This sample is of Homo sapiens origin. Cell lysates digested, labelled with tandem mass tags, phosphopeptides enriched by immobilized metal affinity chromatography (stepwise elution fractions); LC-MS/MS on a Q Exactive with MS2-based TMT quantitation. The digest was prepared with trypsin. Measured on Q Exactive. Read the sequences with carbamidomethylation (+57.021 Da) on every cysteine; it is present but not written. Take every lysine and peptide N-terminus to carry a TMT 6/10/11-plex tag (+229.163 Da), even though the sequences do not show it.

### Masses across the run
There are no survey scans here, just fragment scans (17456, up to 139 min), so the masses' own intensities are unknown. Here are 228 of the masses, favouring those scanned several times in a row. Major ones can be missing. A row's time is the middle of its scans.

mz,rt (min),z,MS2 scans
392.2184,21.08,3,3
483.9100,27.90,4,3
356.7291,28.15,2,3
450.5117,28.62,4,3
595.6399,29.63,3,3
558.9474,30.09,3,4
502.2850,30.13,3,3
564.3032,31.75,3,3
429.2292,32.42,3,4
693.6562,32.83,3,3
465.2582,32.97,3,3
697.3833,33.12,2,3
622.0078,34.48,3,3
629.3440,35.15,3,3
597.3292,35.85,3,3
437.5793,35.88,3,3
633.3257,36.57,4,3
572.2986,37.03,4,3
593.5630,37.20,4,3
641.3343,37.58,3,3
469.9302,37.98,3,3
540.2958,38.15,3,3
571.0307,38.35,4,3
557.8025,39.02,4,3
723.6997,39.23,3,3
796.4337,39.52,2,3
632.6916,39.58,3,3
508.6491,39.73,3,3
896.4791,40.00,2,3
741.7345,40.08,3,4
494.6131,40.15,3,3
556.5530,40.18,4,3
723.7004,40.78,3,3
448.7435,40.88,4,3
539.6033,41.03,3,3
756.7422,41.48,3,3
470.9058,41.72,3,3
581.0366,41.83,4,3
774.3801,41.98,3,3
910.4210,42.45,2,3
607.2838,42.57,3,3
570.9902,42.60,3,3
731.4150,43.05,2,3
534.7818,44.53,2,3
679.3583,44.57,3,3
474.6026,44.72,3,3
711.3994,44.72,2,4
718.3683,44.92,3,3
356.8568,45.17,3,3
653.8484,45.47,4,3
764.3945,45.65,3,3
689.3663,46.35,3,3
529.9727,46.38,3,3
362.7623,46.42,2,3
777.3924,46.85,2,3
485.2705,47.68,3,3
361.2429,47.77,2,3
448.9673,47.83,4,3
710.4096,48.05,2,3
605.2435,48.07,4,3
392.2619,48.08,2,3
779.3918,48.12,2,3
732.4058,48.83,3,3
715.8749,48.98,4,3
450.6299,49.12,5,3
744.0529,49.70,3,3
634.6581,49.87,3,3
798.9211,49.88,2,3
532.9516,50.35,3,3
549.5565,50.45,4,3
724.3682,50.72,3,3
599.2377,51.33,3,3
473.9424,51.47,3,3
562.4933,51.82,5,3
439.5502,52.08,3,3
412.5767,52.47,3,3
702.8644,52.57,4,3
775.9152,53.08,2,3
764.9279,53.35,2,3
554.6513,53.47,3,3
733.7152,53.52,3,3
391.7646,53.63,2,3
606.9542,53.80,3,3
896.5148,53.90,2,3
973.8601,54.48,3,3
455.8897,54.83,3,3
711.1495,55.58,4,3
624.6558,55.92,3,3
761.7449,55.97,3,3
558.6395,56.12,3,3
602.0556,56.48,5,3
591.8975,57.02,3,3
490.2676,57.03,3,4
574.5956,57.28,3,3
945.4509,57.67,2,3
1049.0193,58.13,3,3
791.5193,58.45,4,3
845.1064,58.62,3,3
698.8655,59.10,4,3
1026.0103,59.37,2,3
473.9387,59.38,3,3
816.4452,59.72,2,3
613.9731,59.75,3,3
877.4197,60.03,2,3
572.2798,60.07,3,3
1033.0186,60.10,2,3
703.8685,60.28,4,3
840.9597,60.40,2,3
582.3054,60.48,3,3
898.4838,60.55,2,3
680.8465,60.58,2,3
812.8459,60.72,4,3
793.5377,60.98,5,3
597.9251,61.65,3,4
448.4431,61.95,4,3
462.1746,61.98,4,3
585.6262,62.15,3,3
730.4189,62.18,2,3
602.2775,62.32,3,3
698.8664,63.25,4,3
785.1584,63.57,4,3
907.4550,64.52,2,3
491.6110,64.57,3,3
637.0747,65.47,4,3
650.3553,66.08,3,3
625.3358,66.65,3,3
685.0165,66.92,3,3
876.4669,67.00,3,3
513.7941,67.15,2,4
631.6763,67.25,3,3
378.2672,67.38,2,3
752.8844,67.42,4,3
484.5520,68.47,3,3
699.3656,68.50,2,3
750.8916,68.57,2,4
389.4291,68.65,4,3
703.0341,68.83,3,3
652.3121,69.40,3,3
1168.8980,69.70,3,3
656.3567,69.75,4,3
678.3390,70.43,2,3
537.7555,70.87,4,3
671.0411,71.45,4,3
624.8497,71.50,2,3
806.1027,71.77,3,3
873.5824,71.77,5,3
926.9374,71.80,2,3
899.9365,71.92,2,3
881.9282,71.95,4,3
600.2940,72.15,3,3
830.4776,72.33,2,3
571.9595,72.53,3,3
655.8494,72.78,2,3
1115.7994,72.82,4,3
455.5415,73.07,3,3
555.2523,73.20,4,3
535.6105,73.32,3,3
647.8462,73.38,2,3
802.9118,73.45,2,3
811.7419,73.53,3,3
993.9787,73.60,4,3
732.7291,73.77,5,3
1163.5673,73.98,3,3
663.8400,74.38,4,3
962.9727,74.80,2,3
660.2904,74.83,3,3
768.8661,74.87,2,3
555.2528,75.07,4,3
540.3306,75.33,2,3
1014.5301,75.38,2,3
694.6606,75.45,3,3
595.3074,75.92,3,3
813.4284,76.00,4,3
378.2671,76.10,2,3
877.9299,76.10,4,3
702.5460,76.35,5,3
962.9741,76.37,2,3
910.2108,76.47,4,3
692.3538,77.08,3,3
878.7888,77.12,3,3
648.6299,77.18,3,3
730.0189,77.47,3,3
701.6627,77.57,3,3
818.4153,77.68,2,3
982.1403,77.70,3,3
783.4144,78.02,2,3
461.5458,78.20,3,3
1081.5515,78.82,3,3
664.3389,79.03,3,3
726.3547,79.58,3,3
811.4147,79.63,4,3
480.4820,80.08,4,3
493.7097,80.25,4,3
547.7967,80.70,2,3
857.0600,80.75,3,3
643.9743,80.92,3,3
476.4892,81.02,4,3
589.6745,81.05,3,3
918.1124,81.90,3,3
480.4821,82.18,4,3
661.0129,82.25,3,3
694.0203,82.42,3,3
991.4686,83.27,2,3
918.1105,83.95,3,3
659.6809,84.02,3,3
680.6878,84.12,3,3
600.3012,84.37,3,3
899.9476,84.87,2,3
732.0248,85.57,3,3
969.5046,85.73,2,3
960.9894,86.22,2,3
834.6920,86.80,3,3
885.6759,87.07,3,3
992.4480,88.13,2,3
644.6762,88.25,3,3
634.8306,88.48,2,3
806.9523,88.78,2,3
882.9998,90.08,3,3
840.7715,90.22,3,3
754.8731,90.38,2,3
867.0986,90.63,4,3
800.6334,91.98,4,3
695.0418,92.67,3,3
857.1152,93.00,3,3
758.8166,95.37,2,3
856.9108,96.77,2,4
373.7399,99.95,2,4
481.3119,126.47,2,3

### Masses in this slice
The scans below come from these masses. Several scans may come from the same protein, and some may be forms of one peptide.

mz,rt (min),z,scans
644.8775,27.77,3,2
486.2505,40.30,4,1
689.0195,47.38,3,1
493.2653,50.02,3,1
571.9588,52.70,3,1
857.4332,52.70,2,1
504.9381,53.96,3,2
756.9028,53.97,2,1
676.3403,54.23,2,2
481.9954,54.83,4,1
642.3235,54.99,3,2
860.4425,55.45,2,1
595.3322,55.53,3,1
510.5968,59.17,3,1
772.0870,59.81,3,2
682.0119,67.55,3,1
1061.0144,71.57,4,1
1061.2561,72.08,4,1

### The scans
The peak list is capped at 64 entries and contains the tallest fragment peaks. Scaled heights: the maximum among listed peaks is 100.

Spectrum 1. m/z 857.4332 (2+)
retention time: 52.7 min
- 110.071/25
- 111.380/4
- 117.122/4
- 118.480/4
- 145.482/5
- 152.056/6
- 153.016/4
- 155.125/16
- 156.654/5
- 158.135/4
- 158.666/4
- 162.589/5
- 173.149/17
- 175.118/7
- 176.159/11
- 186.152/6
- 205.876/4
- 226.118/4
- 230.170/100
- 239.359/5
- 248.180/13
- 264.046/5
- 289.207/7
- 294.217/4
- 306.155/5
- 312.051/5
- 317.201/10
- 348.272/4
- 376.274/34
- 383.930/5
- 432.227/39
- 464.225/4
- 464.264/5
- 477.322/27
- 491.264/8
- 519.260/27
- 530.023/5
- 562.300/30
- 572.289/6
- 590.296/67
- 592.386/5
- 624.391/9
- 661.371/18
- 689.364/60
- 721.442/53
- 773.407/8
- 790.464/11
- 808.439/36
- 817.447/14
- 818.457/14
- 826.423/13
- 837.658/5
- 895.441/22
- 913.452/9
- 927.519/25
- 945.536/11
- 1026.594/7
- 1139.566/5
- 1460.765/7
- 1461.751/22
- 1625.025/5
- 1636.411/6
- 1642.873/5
Peptide candidates:
1) SDSAVHS[Phospho]PFTK (confidence 99%)
Protein: Ubiquitin-associated protein 2-like (UBAP2L, Q14157)
Ion assignments: 376.27 [y1]; 477.32 [y2]; 624.39 [y3]; 721.44 [y4]; 317.20 [b1]; 432.23 [b2]; 519.26 [b3]; 590.30 [b4]; 689.36 [b5]; 826.42 [b6]; 790.46 [y5-H3PO4]; 927.52 [y6-H3PO4]; 464.26 [y6-H3PO4²⁺]; 1026.59 [y7-H3PO4]; 572.29 [b4-H2O]; 895.44 [b7-H3PO4]; 1139.57 [b9-H3PO4]; 289.21 [a1]; 491.26 [a3]; 562.30 [a4]; 661.37 [a5]; 808.44 [prec-H3PO4²⁺]; 110.07 [imm(H)]; 230.17 [tag ion]

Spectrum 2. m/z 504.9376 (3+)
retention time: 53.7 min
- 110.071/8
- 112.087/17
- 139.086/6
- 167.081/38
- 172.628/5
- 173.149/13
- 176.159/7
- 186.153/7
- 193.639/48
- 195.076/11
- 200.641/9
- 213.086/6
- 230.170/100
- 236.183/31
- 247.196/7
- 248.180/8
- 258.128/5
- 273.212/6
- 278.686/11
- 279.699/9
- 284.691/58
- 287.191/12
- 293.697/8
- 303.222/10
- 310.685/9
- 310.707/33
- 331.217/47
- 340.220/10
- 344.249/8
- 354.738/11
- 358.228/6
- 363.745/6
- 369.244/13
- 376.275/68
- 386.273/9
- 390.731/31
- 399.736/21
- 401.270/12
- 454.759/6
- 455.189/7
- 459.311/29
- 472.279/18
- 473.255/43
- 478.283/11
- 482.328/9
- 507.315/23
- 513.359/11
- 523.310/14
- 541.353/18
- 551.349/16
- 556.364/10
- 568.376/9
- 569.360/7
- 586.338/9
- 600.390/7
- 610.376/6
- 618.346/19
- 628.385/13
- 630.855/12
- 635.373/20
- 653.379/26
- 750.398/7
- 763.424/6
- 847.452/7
Peptide candidates:
1) RLS[Phospho]PDQMK (confidence 99%)
Protein: Myopalladin (MYPN, Q86TC9)
Ion assignments: 376.28 [y1]; 507.32 [y2]; 635.37 [y3]; 750.40 [y4]; 847.45 [y5]; 386.27 [b1]; 193.64 [b1²⁺]; 618.35 [y3-NH3]; 482.33 [b2-NH3]; 568.38 [b3-H3PO4]; 284.69 [b3-H3PO4²⁺]; 390.73 [b5-H3PO4²⁺]; 454.76 [b6-H3PO4²⁺]; 472.28 [prec-H3PO4³⁺]; 112.09 [imm(R-NH3)]; 230.17 [tag ion]

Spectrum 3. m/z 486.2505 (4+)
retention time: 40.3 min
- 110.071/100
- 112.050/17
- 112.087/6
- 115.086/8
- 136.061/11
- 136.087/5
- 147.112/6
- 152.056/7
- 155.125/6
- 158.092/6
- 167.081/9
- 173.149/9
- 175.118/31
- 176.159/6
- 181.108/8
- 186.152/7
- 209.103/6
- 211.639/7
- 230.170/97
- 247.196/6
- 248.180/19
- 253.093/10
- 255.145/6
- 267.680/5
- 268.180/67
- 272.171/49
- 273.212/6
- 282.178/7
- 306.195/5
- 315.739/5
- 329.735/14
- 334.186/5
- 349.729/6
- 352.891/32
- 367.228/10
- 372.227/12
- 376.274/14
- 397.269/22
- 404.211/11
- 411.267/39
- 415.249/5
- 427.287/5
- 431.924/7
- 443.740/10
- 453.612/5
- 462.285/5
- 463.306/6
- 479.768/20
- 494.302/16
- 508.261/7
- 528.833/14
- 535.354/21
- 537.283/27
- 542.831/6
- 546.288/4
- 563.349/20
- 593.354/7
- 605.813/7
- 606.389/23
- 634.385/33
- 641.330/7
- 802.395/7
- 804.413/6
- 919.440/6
Peptide candidates: no peptide assigned

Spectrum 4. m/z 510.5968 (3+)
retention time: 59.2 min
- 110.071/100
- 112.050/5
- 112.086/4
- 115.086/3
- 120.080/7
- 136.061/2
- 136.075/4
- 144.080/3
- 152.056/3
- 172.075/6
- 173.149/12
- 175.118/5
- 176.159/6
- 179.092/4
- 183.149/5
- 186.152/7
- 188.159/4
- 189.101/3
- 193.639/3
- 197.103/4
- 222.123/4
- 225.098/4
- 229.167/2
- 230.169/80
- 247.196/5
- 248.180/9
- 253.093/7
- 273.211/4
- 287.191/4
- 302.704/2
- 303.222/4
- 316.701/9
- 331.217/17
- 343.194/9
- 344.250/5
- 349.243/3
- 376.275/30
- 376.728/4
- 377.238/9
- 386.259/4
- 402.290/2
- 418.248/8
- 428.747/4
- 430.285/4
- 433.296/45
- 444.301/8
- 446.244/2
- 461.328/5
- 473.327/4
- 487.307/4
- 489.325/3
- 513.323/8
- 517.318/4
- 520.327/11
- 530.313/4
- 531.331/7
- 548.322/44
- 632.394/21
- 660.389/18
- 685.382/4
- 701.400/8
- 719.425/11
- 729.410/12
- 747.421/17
Peptide candidates:
1) TLSFS[Phospho]HDGK (confidence 70%)
2) TLS[Phospho]FSHDGK (confidence 30%)
The doubt is over which residue is modified.
Protein: THO complex subunit 3 (THOC3, Q96J01)
Ion assignments for the leading candidate: 376.28 [y1]; 433.30 [y2]; 548.32 [y3]; 685.38 [y4]; 343.19 [y4²⁺]; 331.22 [b1]; 444.30 [b2]; 531.33 [b3]; 530.31 [y3-H2O]; 513.32 [b3-H2O]; 660.39 [b4-H2O]; 747.42 [b5-H3PO4]; 303.22 [a1]; 225.10 [internal HD-CO]; 253.09 [internal HD]; 110.07 [imm(H)]; 120.08 [imm(F)]; 230.17 [tag ion]

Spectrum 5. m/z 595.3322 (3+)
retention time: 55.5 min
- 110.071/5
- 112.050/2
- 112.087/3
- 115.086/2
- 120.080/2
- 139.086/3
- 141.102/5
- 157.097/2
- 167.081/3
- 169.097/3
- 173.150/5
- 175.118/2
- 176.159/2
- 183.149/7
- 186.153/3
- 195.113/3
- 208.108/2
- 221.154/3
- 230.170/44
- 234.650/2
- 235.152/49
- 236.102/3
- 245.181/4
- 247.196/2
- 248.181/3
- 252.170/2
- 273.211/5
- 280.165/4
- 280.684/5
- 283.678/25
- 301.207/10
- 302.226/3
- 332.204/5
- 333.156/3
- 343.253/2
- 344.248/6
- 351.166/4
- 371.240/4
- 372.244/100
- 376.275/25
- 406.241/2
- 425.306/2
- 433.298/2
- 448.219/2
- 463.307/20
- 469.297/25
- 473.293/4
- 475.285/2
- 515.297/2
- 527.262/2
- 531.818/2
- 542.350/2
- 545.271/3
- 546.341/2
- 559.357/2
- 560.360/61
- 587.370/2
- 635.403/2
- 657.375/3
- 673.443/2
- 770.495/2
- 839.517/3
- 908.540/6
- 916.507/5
Peptide candidates:
1) AAPPPPSS[Phospho]PLPSK (confidence 80%)
2) AAPPPPS[Phospho]SPLPSK (confidence 15%)
The doubt is over which residue is modified.
Protein: Ubiquitin-associated protein 2-like (UBAP2L, Q14157)
Ion assignments for the leading candidate: 376.28 [y1]; 463.31 [y2]; 560.36 [y3]; 280.68 [y3²⁺]; 673.44 [y4]; 770.50 [y5]; 301.21 [b1]; 372.24 [b2]; 469.30 [b3]; 542.35 [y3-H2O]; 839.52 [y6-H3PO4]; 916.51 [b8-H3PO4]; 273.21 [a1]; 344.25 [a2]; 141.10 [internal AP-CO]; 169.10 [internal AP]; 195.11 [internal PP]; 230.17 [tag ion]

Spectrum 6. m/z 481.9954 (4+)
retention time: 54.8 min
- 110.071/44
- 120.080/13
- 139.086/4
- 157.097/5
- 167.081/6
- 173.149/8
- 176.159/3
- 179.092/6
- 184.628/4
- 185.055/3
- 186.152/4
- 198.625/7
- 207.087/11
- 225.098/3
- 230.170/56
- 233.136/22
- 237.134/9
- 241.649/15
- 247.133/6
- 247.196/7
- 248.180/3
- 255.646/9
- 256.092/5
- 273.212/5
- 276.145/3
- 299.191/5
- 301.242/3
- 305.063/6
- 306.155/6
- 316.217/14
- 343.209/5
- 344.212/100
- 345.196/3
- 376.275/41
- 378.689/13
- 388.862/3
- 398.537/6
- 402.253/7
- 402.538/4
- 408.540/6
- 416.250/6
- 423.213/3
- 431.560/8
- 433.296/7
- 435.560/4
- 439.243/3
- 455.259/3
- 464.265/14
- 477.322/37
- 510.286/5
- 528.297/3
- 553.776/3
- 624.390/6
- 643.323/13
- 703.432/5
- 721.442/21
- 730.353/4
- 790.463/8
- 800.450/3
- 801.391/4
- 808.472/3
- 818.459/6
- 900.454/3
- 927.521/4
Against scan 1, the neutral mass is about 211.10 Da heavier. Recurring here: that scan's y1, y2, y3 and y4. Shifted by that mass: that scan's b1 to 528.30 (b3 here), b2 to 643.32 (b4 here), b3 to 730.35 (b5 here), b4 to 801.39 (b6 here), b5 to 900.45 (b7 here).
Peptide candidates:
1) NPSDSAVHS[Phospho]PFTK (confidence 99%)
Protein: Ubiquitin-associated protein 2-like (UBAP2L, Q14157)
Ion assignments: 376.28 [y1]; 477.32 [y2]; 624.39 [y3]; 721.44 [y4]; 344.21 [b1]; 528.30 [b3]; 643.32 [b4]; 730.35 [b5]; 801.39 [b6]; 900.45 [b7]; 703.43 [y4-H2O]; 790.46 [y5-H3PO4]; 927.52 [y6-H3PO4]; 464.27 [y6-H3PO4²⁺]; 510.29 [b3-H2O]; 553.78 [b9-H3PO4²⁺]; 316.22 [a1]; 237.13 [internal VH]; 305.06 [internal HS[Phospho]]; 110.07 [imm(H)]; 120.08 [imm(F)]; 230.17 [tag ion]

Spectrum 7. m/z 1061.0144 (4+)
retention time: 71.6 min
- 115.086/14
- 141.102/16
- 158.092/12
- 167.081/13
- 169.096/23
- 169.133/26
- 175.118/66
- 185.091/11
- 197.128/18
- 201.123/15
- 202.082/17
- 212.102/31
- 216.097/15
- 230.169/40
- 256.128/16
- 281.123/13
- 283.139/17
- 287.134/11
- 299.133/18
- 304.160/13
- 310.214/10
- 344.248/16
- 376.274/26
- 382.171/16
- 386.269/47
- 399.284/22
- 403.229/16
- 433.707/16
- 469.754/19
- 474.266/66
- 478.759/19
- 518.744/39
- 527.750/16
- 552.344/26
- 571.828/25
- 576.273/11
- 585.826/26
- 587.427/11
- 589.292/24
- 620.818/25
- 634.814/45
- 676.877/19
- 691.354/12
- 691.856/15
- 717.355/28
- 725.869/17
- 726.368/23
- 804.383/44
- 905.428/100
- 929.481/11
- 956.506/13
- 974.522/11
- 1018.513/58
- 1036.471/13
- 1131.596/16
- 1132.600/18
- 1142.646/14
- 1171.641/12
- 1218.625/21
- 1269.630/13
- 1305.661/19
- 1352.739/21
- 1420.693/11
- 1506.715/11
Peptide candidates:
1) RPSFSST[Phospho]PVISPAPNSTPANSNTNSNSSLITSQDAVER with an M+1 precursor (confidence 45%)
2) RPSFSS[Phospho]TPVISPAPNSTPANSNTNSNSSLITSQDAVER with an M+1 precursor (confidence 15%)
3) RPSFS[Phospho]STPVISPAPNSTPANSNTNSNSSLITSQDAVER with an M+1 precursor (confidence 10%)
4) RPS[Phospho]FSSTPVISPAPNSTPANSNTNSN[Deamidated]SSLITSQDAVER (confidence 10%)
Protein: Protein strawberry notch homolog 1 (SBNO1, A3KN83), if the peptide is right
Ion assignments for the leading candidate: 175.12 [y1]; 304.16 [y2]; 403.23 [y3]; 474.27 [y4]; 589.29 [y5]; 717.36 [y6]; 804.38 [y7]; 905.43 [y8]; 1018.51 [y9]; 1131.60 [y10]; 1218.63 [y11]; 1305.66 [y12]; 386.27 [b1]; 634.81 [b9²⁺]; 691.35 [b10²⁺]; 158.09 [y1-NH3]; 287.13 [y2-NH3]; 552.34 [b3-H2O]; 974.52 [b7-H3PO4]; 527.75 [b7-H2O²⁺]; 576.27 [b8-H2O²⁺]; 585.83 [b9-H3PO4²⁺]; 725.87 [b11-H2O²⁺]; 141.10 [internal PA-CO]; 167.08 [internal PS-H2O]; 169.10 [internal PA]; 169.13 [internal PV-CO]; 185.09 [internal PS]; 197.13 [internal PV]; 201.12 [internal IS]; 202.08 [internal NS]; 212.10 [internal PN]; 216.10 [internal NT]; 256.13 [internal SPA]; 281.12 [internal PNS-H2O]; 283.14 [internal APN]; 299.13 [internal PNS]; 230.17 [tag ion]; 691.86 [b10²⁺ iso1]; 726.37 [b11-H2O²⁺ iso1]; 1132.60 [y10 iso1]

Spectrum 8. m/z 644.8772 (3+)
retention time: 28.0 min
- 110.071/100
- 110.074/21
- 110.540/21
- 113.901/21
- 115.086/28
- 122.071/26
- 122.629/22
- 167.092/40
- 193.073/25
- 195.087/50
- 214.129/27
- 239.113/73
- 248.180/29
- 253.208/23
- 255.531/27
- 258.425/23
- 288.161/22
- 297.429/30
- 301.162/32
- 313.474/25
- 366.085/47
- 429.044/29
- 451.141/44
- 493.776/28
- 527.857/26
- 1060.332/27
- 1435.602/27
Peptide candidates: unidentified

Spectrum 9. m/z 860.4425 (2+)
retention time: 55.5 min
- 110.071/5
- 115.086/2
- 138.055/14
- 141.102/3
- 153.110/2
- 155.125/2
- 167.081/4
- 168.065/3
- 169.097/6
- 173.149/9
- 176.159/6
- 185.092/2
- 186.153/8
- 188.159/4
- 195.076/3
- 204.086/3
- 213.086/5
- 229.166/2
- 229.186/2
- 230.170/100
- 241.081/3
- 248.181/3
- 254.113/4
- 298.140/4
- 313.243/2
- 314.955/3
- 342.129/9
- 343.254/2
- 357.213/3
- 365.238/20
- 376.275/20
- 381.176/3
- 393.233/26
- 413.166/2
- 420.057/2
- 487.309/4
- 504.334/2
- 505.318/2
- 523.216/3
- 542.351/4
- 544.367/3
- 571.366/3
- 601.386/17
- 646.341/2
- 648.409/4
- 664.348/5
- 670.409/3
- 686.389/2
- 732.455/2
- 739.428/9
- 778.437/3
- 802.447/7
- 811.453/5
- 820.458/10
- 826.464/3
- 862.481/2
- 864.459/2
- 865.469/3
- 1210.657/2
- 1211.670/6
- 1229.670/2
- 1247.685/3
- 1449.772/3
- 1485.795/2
Peptide candidates:
1) YPSSISSS[Phospho]PQK with an M+1 precursor (confidence 75%)
2) YPSSISS[Phospho]SPQK with an M+1 precursor (confidence 5%)
The doubt is over which residue is modified.
Protein: Ubiquitin-associated protein 2-like (UBAP2L, Q14157)
Ion assignments for the leading candidate: 376.28 [y1]; 504.33 [y2]; 601.39 [y3]; 393.23 [b1]; 664.35 [b4]; 864.46 [b6]; 487.31 [y2-NH3]; 670.41 [y4-H3PO4]; 646.34 [b4-H2O]; 365.24 [a1]; 230.17 [tag ion]; 865.47 [b6 iso1]

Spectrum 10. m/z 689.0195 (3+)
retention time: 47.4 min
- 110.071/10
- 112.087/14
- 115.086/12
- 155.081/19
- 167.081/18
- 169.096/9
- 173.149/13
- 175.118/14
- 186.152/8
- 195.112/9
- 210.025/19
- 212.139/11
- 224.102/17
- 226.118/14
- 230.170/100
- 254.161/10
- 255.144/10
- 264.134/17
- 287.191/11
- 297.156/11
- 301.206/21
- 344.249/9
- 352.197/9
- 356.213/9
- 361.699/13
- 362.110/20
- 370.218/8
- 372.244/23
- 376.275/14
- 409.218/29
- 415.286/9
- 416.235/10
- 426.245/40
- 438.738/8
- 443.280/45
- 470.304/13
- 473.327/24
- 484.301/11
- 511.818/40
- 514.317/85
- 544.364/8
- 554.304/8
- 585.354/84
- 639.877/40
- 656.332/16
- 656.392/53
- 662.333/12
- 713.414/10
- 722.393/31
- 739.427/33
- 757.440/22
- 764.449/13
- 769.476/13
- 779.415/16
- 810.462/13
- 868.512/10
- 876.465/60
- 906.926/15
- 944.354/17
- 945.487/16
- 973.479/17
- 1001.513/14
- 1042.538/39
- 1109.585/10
Peptide candidates:
1) AAAAAATAPPS[Phospho]PGPAQPGPR (confidence 98%)
Protein: Sterile alpha motif domain-containing protein 1 (SAMD1, Q6SPF0)
Ion assignments: 175.12 [y1]; 426.25 [y4]; 554.30 [y5]; 722.39 [y7]; 361.70 [y7²⁺]; 779.42 [y8]; 876.47 [y9]; 438.74 [y9²⁺]; 301.21 [b1]; 372.24 [b2]; 443.28 [b3]; 514.32 [b4]; 585.35 [b5]; 656.39 [b6]; 757.44 [b7]; 254.16 [y2-H2O]; 255.14 [y2-NH3]; 409.22 [y4-NH3]; 945.49 [y10-H3PO4]; 1042.54 [y11-H3PO4]; 739.43 [b7-H2O]; 810.46 [b8-H2O]; 344.25 [a2]; 415.29 [a3]; 155.08 [internal PG]; 169.10 [internal AP]; 195.11 [internal PP]; 226.12 [internal QP]; 297.16 [internal PAQ]; 362.11 [internal PPS[Phospho]]; 112.09 [imm(R-NH3)]; 230.17 [tag ion]

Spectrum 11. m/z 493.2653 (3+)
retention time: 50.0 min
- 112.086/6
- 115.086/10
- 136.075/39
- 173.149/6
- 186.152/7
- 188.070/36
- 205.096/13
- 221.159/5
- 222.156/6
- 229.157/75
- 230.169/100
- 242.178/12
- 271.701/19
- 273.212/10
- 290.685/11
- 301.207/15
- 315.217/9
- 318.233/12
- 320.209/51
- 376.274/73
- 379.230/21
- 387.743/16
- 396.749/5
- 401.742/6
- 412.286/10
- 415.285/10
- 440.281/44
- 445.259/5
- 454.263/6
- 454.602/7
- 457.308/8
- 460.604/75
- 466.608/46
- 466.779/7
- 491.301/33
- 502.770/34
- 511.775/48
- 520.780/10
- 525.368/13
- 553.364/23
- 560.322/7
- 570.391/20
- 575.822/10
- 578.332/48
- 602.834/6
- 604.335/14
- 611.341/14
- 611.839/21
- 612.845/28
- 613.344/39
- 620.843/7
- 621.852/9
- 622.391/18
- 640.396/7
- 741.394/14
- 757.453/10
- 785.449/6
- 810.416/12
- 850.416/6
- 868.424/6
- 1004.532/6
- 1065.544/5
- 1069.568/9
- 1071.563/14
Peptide candidates:
1) ARLS[Phospho]YSDK (confidence 99%)
Protein: Protein kinase C delta type (PRKCD, Q05655)
Ion assignments: 376.27 [y1]; 491.30 [y2]; 578.33 [y3]; 741.39 [y4]; 301.21 [b1]; 457.31 [b2]; 229.16 [b2²⁺]; 570.39 [b3]; 560.32 [y3-H2O]; 810.42 [y5-H3PO4]; 440.28 [b2-NH3]; 553.36 [b3-NH3]; 320.21 [b4-H3PO4²⁺]; 401.74 [b5-H3PO4²⁺]; 445.26 [b6-H3PO4²⁺]; 1004.53 [b7-H3PO4]; 502.77 [b7-H3PO4²⁺]; 273.21 [a1]; 460.60 [prec-H3PO4³⁺]; 112.09 [imm(R-NH3)]; 136.08 [imm(Y)]; 230.17 [tag ion]

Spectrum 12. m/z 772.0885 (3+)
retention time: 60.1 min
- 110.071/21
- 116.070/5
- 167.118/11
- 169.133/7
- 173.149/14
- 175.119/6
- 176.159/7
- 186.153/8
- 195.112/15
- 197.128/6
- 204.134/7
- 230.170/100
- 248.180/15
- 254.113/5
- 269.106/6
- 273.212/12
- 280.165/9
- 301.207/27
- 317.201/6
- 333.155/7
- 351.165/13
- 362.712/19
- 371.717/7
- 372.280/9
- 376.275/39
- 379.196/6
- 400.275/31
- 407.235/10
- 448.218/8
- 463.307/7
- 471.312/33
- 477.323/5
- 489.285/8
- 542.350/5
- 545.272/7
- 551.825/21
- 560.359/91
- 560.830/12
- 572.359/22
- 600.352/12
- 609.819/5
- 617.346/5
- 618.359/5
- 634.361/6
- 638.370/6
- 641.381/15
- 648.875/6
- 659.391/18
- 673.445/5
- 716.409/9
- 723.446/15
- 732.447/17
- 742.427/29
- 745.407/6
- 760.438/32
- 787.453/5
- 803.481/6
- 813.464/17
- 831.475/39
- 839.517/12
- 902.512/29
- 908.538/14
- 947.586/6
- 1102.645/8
Peptide candidates:
1) AVATSTAAPPPPSS[Phospho]PLPSK (confidence 90%)
2) AVATSTAAPPPPS[Phospho]SPLPSK (confidence 5%)
The doubt is over which residue is modified.
Protein: Ubiquitin-associated protein 2-like (UBAP2L, Q14157)
Ion assignments for the leading candidate: 376.28 [y1]; 463.31 [y2]; 560.36 [y3]; 673.45 [y4]; 609.82 [y9²⁺]; 301.21 [b1]; 400.28 [b2]; 471.31 [b3]; 572.36 [b4]; 659.39 [b5]; 760.44 [b6]; 831.48 [b7]; 902.51 [b8]; 542.35 [y3-H2O]; 839.52 [y6-H3PO4]; 560.83 [y9-H3PO4²⁺]; 641.38 [b5-H2O]; 742.43 [b6-H2O]; 813.46 [b7-H2O]; 273.21 [a1]; 372.28 [a2]; 732.45 [a6]; 803.48 [a7]; 167.12 [internal PP-CO]; 195.11 [internal PP]; 379.20 [internal PPPS]; 230.17 [tag ion]

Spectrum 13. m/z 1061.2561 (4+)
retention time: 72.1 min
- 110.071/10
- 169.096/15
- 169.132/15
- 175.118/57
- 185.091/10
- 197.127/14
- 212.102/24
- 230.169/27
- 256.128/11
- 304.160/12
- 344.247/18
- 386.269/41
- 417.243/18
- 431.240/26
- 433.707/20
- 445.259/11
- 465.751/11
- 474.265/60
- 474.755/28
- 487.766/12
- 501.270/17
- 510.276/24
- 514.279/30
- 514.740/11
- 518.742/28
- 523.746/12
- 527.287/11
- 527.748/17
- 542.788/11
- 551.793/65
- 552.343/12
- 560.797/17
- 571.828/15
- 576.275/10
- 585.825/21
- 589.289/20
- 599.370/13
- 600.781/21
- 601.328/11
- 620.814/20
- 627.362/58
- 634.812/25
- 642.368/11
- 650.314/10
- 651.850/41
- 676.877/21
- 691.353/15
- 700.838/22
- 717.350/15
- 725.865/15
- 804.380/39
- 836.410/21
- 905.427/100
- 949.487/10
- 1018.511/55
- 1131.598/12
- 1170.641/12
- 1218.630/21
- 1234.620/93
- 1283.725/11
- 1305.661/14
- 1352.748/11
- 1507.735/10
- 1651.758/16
Peptide candidates:
1) RPS[Phospho]FSSTPVISPAPNSTPANSNTNSN[Deamidated]SSLITSQDAVER with an M+1 precursor (confidence 20%)
2) RPSFSST[Phospho]PVISPAPNSTPANSNTNSNSSLITSQDAVER with an M+2 precursor (confidence 15%)
3) RPS[Phospho]FSSTPVISPAPN[Deamidated]STPANSNTNSNSSLITSQDAVER with an M+1 precursor (confidence 10%)
4) RPS[Phospho]FSSTPVISPAPNSTPANSN[Deamidated]TNSNSSLITSQDAVER with an M+1 precursor (confidence 10%)
Protein: Protein strawberry notch homolog 1 (SBNO1, A3KN83), if the peptide is right
Ion assignments for the leading candidate: 175.12 [y1]; 304.16 [y2]; 474.27 [y4]; 589.29 [y5]; 717.35 [y6]; 804.38 [y7]; 905.43 [y8]; 1018.51 [y9]; 1131.60 [y10]; 1218.63 [y11]; 1305.66 [y12]; 386.27 [b1]; 650.31 [b3]; 634.81 [b9²⁺]; 691.35 [b10²⁺]; 552.34 [b3-H3PO4]; 433.71 [b5-H2O²⁺]; 487.77 [b7-H3PO4²⁺]; 527.75 [b7-H2O²⁺]; 576.28 [b8-H2O²⁺]; 1170.64 [b9-H3PO4]; 585.83 [b9-H3PO4²⁺]; 1283.73 [b10-H3PO4]; 642.37 [b10-H3PO4²⁺]; 725.87 [b11-H2O²⁺]; 169.10 [internal PA]; 169.13 [internal PV-CO]; 185.09 [internal SP]; 197.13 [internal PV]; 212.10 [internal PN]; 256.13 [internal SPA]; 230.17 [tag ion]

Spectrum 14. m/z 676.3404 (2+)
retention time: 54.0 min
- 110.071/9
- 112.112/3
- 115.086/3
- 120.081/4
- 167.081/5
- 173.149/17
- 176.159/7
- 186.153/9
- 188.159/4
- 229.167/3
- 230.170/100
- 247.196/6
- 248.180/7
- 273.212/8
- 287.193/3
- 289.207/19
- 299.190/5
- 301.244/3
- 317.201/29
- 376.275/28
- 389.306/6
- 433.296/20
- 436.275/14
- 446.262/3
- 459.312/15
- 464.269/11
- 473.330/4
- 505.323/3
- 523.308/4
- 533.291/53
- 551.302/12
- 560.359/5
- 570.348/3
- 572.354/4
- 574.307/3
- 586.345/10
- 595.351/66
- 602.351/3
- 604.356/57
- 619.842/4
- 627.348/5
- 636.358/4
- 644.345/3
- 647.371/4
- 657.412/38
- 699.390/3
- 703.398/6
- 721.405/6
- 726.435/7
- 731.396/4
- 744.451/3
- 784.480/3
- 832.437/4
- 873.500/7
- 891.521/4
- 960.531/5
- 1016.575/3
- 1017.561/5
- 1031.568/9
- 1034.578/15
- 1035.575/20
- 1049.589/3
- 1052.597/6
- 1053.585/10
Peptide candidates:
1) SFS[Phospho]PTM[Oxidation]K (confidence 95%)
2) SFSPT[Phospho]M[Oxidation]K (confidence 5%)
The doubt is over which residue is modified.
Protein: Protein strawberry notch homolog 1 (SBNO1, A3KN83)
Ion assignments for the leading candidate: 376.28 [y1]; 523.31 [y2]; 721.41 [y4]; 317.20 [b1]; 464.27 [b2]; 459.31 [y2-CH4SO]; 560.36 [y3-CH4SO]; 657.41 [y4-CH4SO]; 703.40 [y4-H2O]; 446.26 [b2-H2O]; 533.29 [b3-H3PO4]; 731.40 [b5-H3PO4]; 289.21 [a1]; 436.28 [a2]; 627.35 [prec-H3PO4²⁺]; 120.08 [imm(F)]; 230.17 [tag ion]

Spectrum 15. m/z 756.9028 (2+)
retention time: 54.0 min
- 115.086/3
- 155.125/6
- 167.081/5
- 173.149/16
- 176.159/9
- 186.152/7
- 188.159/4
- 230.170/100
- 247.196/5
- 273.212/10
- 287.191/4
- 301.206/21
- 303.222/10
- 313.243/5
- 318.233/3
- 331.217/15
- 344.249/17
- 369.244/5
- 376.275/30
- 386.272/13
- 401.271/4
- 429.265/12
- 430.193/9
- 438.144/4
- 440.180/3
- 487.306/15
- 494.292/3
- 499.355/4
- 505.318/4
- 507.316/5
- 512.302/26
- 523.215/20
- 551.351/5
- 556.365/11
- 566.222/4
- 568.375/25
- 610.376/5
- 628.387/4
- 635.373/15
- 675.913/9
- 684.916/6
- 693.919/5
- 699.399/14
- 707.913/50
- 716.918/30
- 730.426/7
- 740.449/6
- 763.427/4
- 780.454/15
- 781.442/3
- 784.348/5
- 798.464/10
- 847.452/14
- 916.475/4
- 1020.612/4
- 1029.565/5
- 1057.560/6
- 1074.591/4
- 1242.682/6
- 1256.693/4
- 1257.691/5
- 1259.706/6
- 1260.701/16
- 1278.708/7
Same neutral mass as scan 2, in a different charge state and at about the same time. The peaks in common include scan 2's b1, y1, y2, y3 and y5.
Peptide candidates:
1) RLS[Phospho]PDQMK (confidence 99%)
Protein: Myopalladin (MYPN, Q86TC9)
Ion assignments: 376.28 [y1]; 507.32 [y2]; 635.37 [y3]; 847.45 [y5]; 386.27 [b1]; 499.36 [b2]; 916.48 [y6-H3PO4]; 1029.57 [y7-H3PO4]; 568.38 [b3-H3PO4]; 780.45 [b5-H3PO4]; 707.91 [prec-H3PO4²⁺]; 230.17 [tag ion]

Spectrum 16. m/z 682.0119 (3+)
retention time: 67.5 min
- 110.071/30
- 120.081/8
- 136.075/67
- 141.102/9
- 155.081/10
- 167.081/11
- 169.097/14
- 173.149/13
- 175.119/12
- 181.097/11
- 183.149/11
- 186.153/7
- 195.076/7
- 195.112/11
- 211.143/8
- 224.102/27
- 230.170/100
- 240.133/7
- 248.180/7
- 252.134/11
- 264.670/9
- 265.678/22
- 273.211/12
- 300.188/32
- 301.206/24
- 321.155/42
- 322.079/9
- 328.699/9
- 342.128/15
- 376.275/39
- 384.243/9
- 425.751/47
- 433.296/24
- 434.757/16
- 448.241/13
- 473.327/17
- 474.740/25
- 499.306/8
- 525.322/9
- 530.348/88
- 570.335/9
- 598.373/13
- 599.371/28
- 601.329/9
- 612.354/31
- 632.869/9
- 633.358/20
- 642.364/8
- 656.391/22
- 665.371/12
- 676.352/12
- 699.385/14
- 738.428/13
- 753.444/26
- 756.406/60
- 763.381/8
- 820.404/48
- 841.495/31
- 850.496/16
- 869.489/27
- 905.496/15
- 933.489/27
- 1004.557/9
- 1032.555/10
Peptide candidates:
1) AM[Oxidation]LDSGIYPPGS[Phospho]PGK (confidence 99%)
Protein: SNARE-associated protein Snapin (SNAPIN, O95295)
Ion assignments: 376.28 [y1]; 433.30 [y2]; 530.35 [y3]; 265.68 [y3²⁺]; 474.74 [y7²⁺]; 301.21 [b1]; 448.24 [b2]; 676.35 [b4]; 763.38 [b5]; 820.40 [b6]; 933.49 [b7]; 599.37 [y4-H3PO4]; 300.19 [y4-H3PO4²⁺]; 656.39 [y5-H3PO4]; 328.70 [y5-H3PO4²⁺]; 753.44 [y6-H3PO4]; 850.50 [y7-H3PO4]; 425.75 [y7-H3PO4²⁺]; 384.24 [b2-CH4SO]; 612.35 [b4-CH4SO]; 699.39 [b5-CH4SO]; 756.41 [b6-CH4SO]; 869.49 [b7-CH4SO]; 1032.56 [b8-CH4SO]; 273.21 [a1]; 905.50 [a7]; 155.08 [internal PG]; 195.11 [internal PP]; 252.13 [internal PPG]; 322.08 [internal PGS[Phospho]]; 136.08 [imm(Y)]; 230.17 [tag ion]

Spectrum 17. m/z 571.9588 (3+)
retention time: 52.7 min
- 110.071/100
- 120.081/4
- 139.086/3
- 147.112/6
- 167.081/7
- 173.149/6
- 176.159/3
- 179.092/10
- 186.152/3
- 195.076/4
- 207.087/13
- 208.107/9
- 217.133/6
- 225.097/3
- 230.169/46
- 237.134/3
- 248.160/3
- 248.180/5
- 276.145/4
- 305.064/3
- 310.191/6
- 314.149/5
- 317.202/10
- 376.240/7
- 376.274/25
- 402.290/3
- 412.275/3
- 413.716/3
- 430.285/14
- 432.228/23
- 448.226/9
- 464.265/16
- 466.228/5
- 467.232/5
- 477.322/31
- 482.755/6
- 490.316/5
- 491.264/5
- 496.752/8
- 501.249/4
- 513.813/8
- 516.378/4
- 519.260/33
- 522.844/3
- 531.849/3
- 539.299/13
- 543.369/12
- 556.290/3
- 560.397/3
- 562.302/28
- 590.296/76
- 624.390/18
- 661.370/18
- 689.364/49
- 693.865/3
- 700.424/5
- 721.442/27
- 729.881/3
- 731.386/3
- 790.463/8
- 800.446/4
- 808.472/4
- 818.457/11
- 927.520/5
The same neutral mass as scan 1, in a different charge state and at about the same time. Shared peaks include that scan's b2, b3, b4, b5, y1, y2, y3 and y4.
Peptide candidates:
1) SDSAVHS[Phospho]PFTK (confidence 99%)
Protein: Ubiquitin-associated protein 2-like (UBAP2L, Q14157)
Ion assignments: 376.27 [y1]; 477.32 [y2]; 624.39 [y3]; 721.44 [y4]; 317.20 [b1]; 432.23 [b2]; 519.26 [b3]; 590.30 [b4]; 689.36 [b5]; 413.72 [b6²⁺]; 790.46 [y5-H3PO4]; 927.52 [y6-H3PO4]; 464.27 [y6-H3PO4²⁺]; 501.25 [b3-H2O]; 448.23 [b7-H3PO4²⁺]; 496.75 [b8-H3PO4²⁺]; 491.26 [a3]; 562.30 [a4]; 661.37 [a5]; 539.30 [prec-H3PO4³⁺]; 237.13 [internal VH]; 305.06 [internal HS[Phospho]]; 110.07 [imm(H)]; 120.08 [imm(F)]; 230.17 [tag ion]

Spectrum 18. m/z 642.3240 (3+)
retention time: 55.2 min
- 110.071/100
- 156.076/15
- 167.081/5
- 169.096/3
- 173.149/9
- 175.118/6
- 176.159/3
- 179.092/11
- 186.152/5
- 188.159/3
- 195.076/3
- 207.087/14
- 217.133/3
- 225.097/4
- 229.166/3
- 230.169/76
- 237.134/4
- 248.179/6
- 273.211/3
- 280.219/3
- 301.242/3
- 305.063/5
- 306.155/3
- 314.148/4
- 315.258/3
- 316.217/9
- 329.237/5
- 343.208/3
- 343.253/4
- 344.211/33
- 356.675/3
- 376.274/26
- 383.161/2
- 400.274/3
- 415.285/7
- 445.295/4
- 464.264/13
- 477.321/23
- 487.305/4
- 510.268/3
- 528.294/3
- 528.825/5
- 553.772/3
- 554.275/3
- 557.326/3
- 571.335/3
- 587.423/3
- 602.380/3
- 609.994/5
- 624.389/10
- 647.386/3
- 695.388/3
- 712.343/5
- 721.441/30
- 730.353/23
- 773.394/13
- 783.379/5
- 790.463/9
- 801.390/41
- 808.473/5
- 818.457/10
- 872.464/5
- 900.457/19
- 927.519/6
Same neutral mass as scan 6, in a different charge state and at about the same time. The peaks in common include scan 6's b3, b5, b6, b7, y1, y2, y3 and y4.
Peptide candidates:
1) NPSDSAVHS[Phospho]PFTK (confidence 99%)
Protein: Ubiquitin-associated protein 2-like (UBAP2L, Q14157)
Ion assignments: 376.27 [y1]; 477.32 [y2]; 624.39 [y3]; 721.44 [y4]; 344.21 [b1]; 528.29 [b3]; 730.35 [b5]; 801.39 [b6]; 900.46 [b7]; 790.46 [y5-H3PO4]; 927.52 [y6-H3PO4]; 464.26 [y6-H3PO4²⁺]; 554.28 [y7-NH3²⁺]; 712.34 [b5-H2O]; 783.38 [b6-H2O]; 553.77 [b9-H3PO4²⁺]; 316.22 [a1]; 773.39 [a6]; 872.46 [a7]; 237.13 [internal VH]; 305.06 [internal HS[Phospho]]; 110.07 [imm(H)]; 230.17 [tag ion]

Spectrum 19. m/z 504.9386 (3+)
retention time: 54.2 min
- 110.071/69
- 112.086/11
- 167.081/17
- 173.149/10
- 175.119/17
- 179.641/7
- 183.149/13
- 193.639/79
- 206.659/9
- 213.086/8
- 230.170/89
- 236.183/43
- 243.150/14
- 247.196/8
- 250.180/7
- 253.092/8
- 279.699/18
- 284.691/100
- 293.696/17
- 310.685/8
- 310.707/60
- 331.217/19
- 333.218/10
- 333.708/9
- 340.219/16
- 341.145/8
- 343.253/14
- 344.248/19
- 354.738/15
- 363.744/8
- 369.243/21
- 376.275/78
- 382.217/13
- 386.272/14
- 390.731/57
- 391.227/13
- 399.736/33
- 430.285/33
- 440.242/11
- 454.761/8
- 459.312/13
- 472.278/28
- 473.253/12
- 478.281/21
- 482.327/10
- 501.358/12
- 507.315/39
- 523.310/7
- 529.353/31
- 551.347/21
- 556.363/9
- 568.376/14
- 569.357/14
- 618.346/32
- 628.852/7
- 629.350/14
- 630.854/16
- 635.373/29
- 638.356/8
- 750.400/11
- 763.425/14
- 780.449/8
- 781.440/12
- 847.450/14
Same neutral mass as scan 15, in a different charge state and at about the same time. Recurring here: scan 15's b1, y1, y2, y3 and y5.
Peptide candidates:
1) RLS[Phospho]PDQMK (confidence 99%)
Protein: Myopalladin (MYPN, Q86TC9)
Ion assignments: 376.28 [y1]; 507.32 [y2]; 635.37 [y3]; 750.40 [y4]; 847.45 [y5]; 386.27 [b1]; 193.64 [b1²⁺]; 250.18 [b2²⁺]; 618.35 [y3-NH3]; 482.33 [b2-NH3]; 568.38 [b3-H3PO4]; 284.69 [b3-H3PO4²⁺]; 333.22 [b4-H3PO4²⁺]; 780.45 [b5-H3PO4]; 390.73 [b5-H3PO4²⁺]; 454.76 [b6-H3PO4²⁺]; 638.36 [a3]; 472.28 [prec-H3PO4³⁺]; 341.15 [internal PDQ]; 112.09 [imm(R-NH3)]; 230.17 [tag ion]

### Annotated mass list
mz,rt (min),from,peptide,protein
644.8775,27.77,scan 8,unknown,-
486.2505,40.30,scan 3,unknown,-
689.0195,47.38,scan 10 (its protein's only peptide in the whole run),AAAAAATAPPS[Phospho]PGPAQPGPR,SAMD1 (rests on one peptide)
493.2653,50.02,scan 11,ARLS[Phospho]YSDK,PRKCD
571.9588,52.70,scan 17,SDSAVHS[Phospho]PFTK,UBAP2L
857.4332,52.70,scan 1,SDSAVHS[Phospho]PFTK,UBAP2L
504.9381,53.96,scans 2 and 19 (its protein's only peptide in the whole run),RLS[Phospho]PDQMK,MYPN (rests on one peptide)
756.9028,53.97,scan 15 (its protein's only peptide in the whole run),RLS[Phospho]PDQMK,MYPN (rests on one peptide)
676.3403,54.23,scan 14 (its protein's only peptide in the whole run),SFS[Phospho]PTM[Oxidation]K (site uncertain),SBNO1 (rests on one peptide)
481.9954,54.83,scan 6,NPSDSAVHS[Phospho]PFTK,UBAP2L
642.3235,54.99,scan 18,NPSDSAVHS[Phospho]PFTK,UBAP2L
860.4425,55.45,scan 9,YPSSISSS[Phospho]PQK with an M+1 precursor (site uncertain),UBAP2L
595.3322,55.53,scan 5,AAPPPPSS[Phospho]PLPSK (site uncertain),UBAP2L
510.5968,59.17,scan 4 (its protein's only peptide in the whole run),TLSFS[Phospho]HDGK (site uncertain),THOC3 (rests on one peptide)
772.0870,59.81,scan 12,AVATSTAAPPPPSS[Phospho]PLPSK (site uncertain),UBAP2L
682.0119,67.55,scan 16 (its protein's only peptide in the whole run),AM[Oxidation]LDSGIYPPGS[Phospho]PGK,SNAPIN (rests on one peptide)
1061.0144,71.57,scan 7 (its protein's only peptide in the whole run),RPSFSST[Phospho]PVISPAPNSTPANSNTNSNSSLITSQDAVER with an M+1 precursor (only a guess),"SBNO1, if the peptide is right (rests on one peptide)"
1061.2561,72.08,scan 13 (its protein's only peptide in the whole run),RPS[Phospho]FSSTPVISPAPNSTPANSNTNSN[Deamidated]SSLITSQDAVER with an M+1 precursor (only a guess),"SBNO1, if the peptide is right (rests on one peptide)"

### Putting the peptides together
- Scans 1, 5, 6, 9, 12, 17 and 18: 5 peptides of Ubiquitin-associated protein 2-like (UBAP2L, Q14157). These scans cover residues 408-420, 441-459 and 602-612 of its 1087 residues.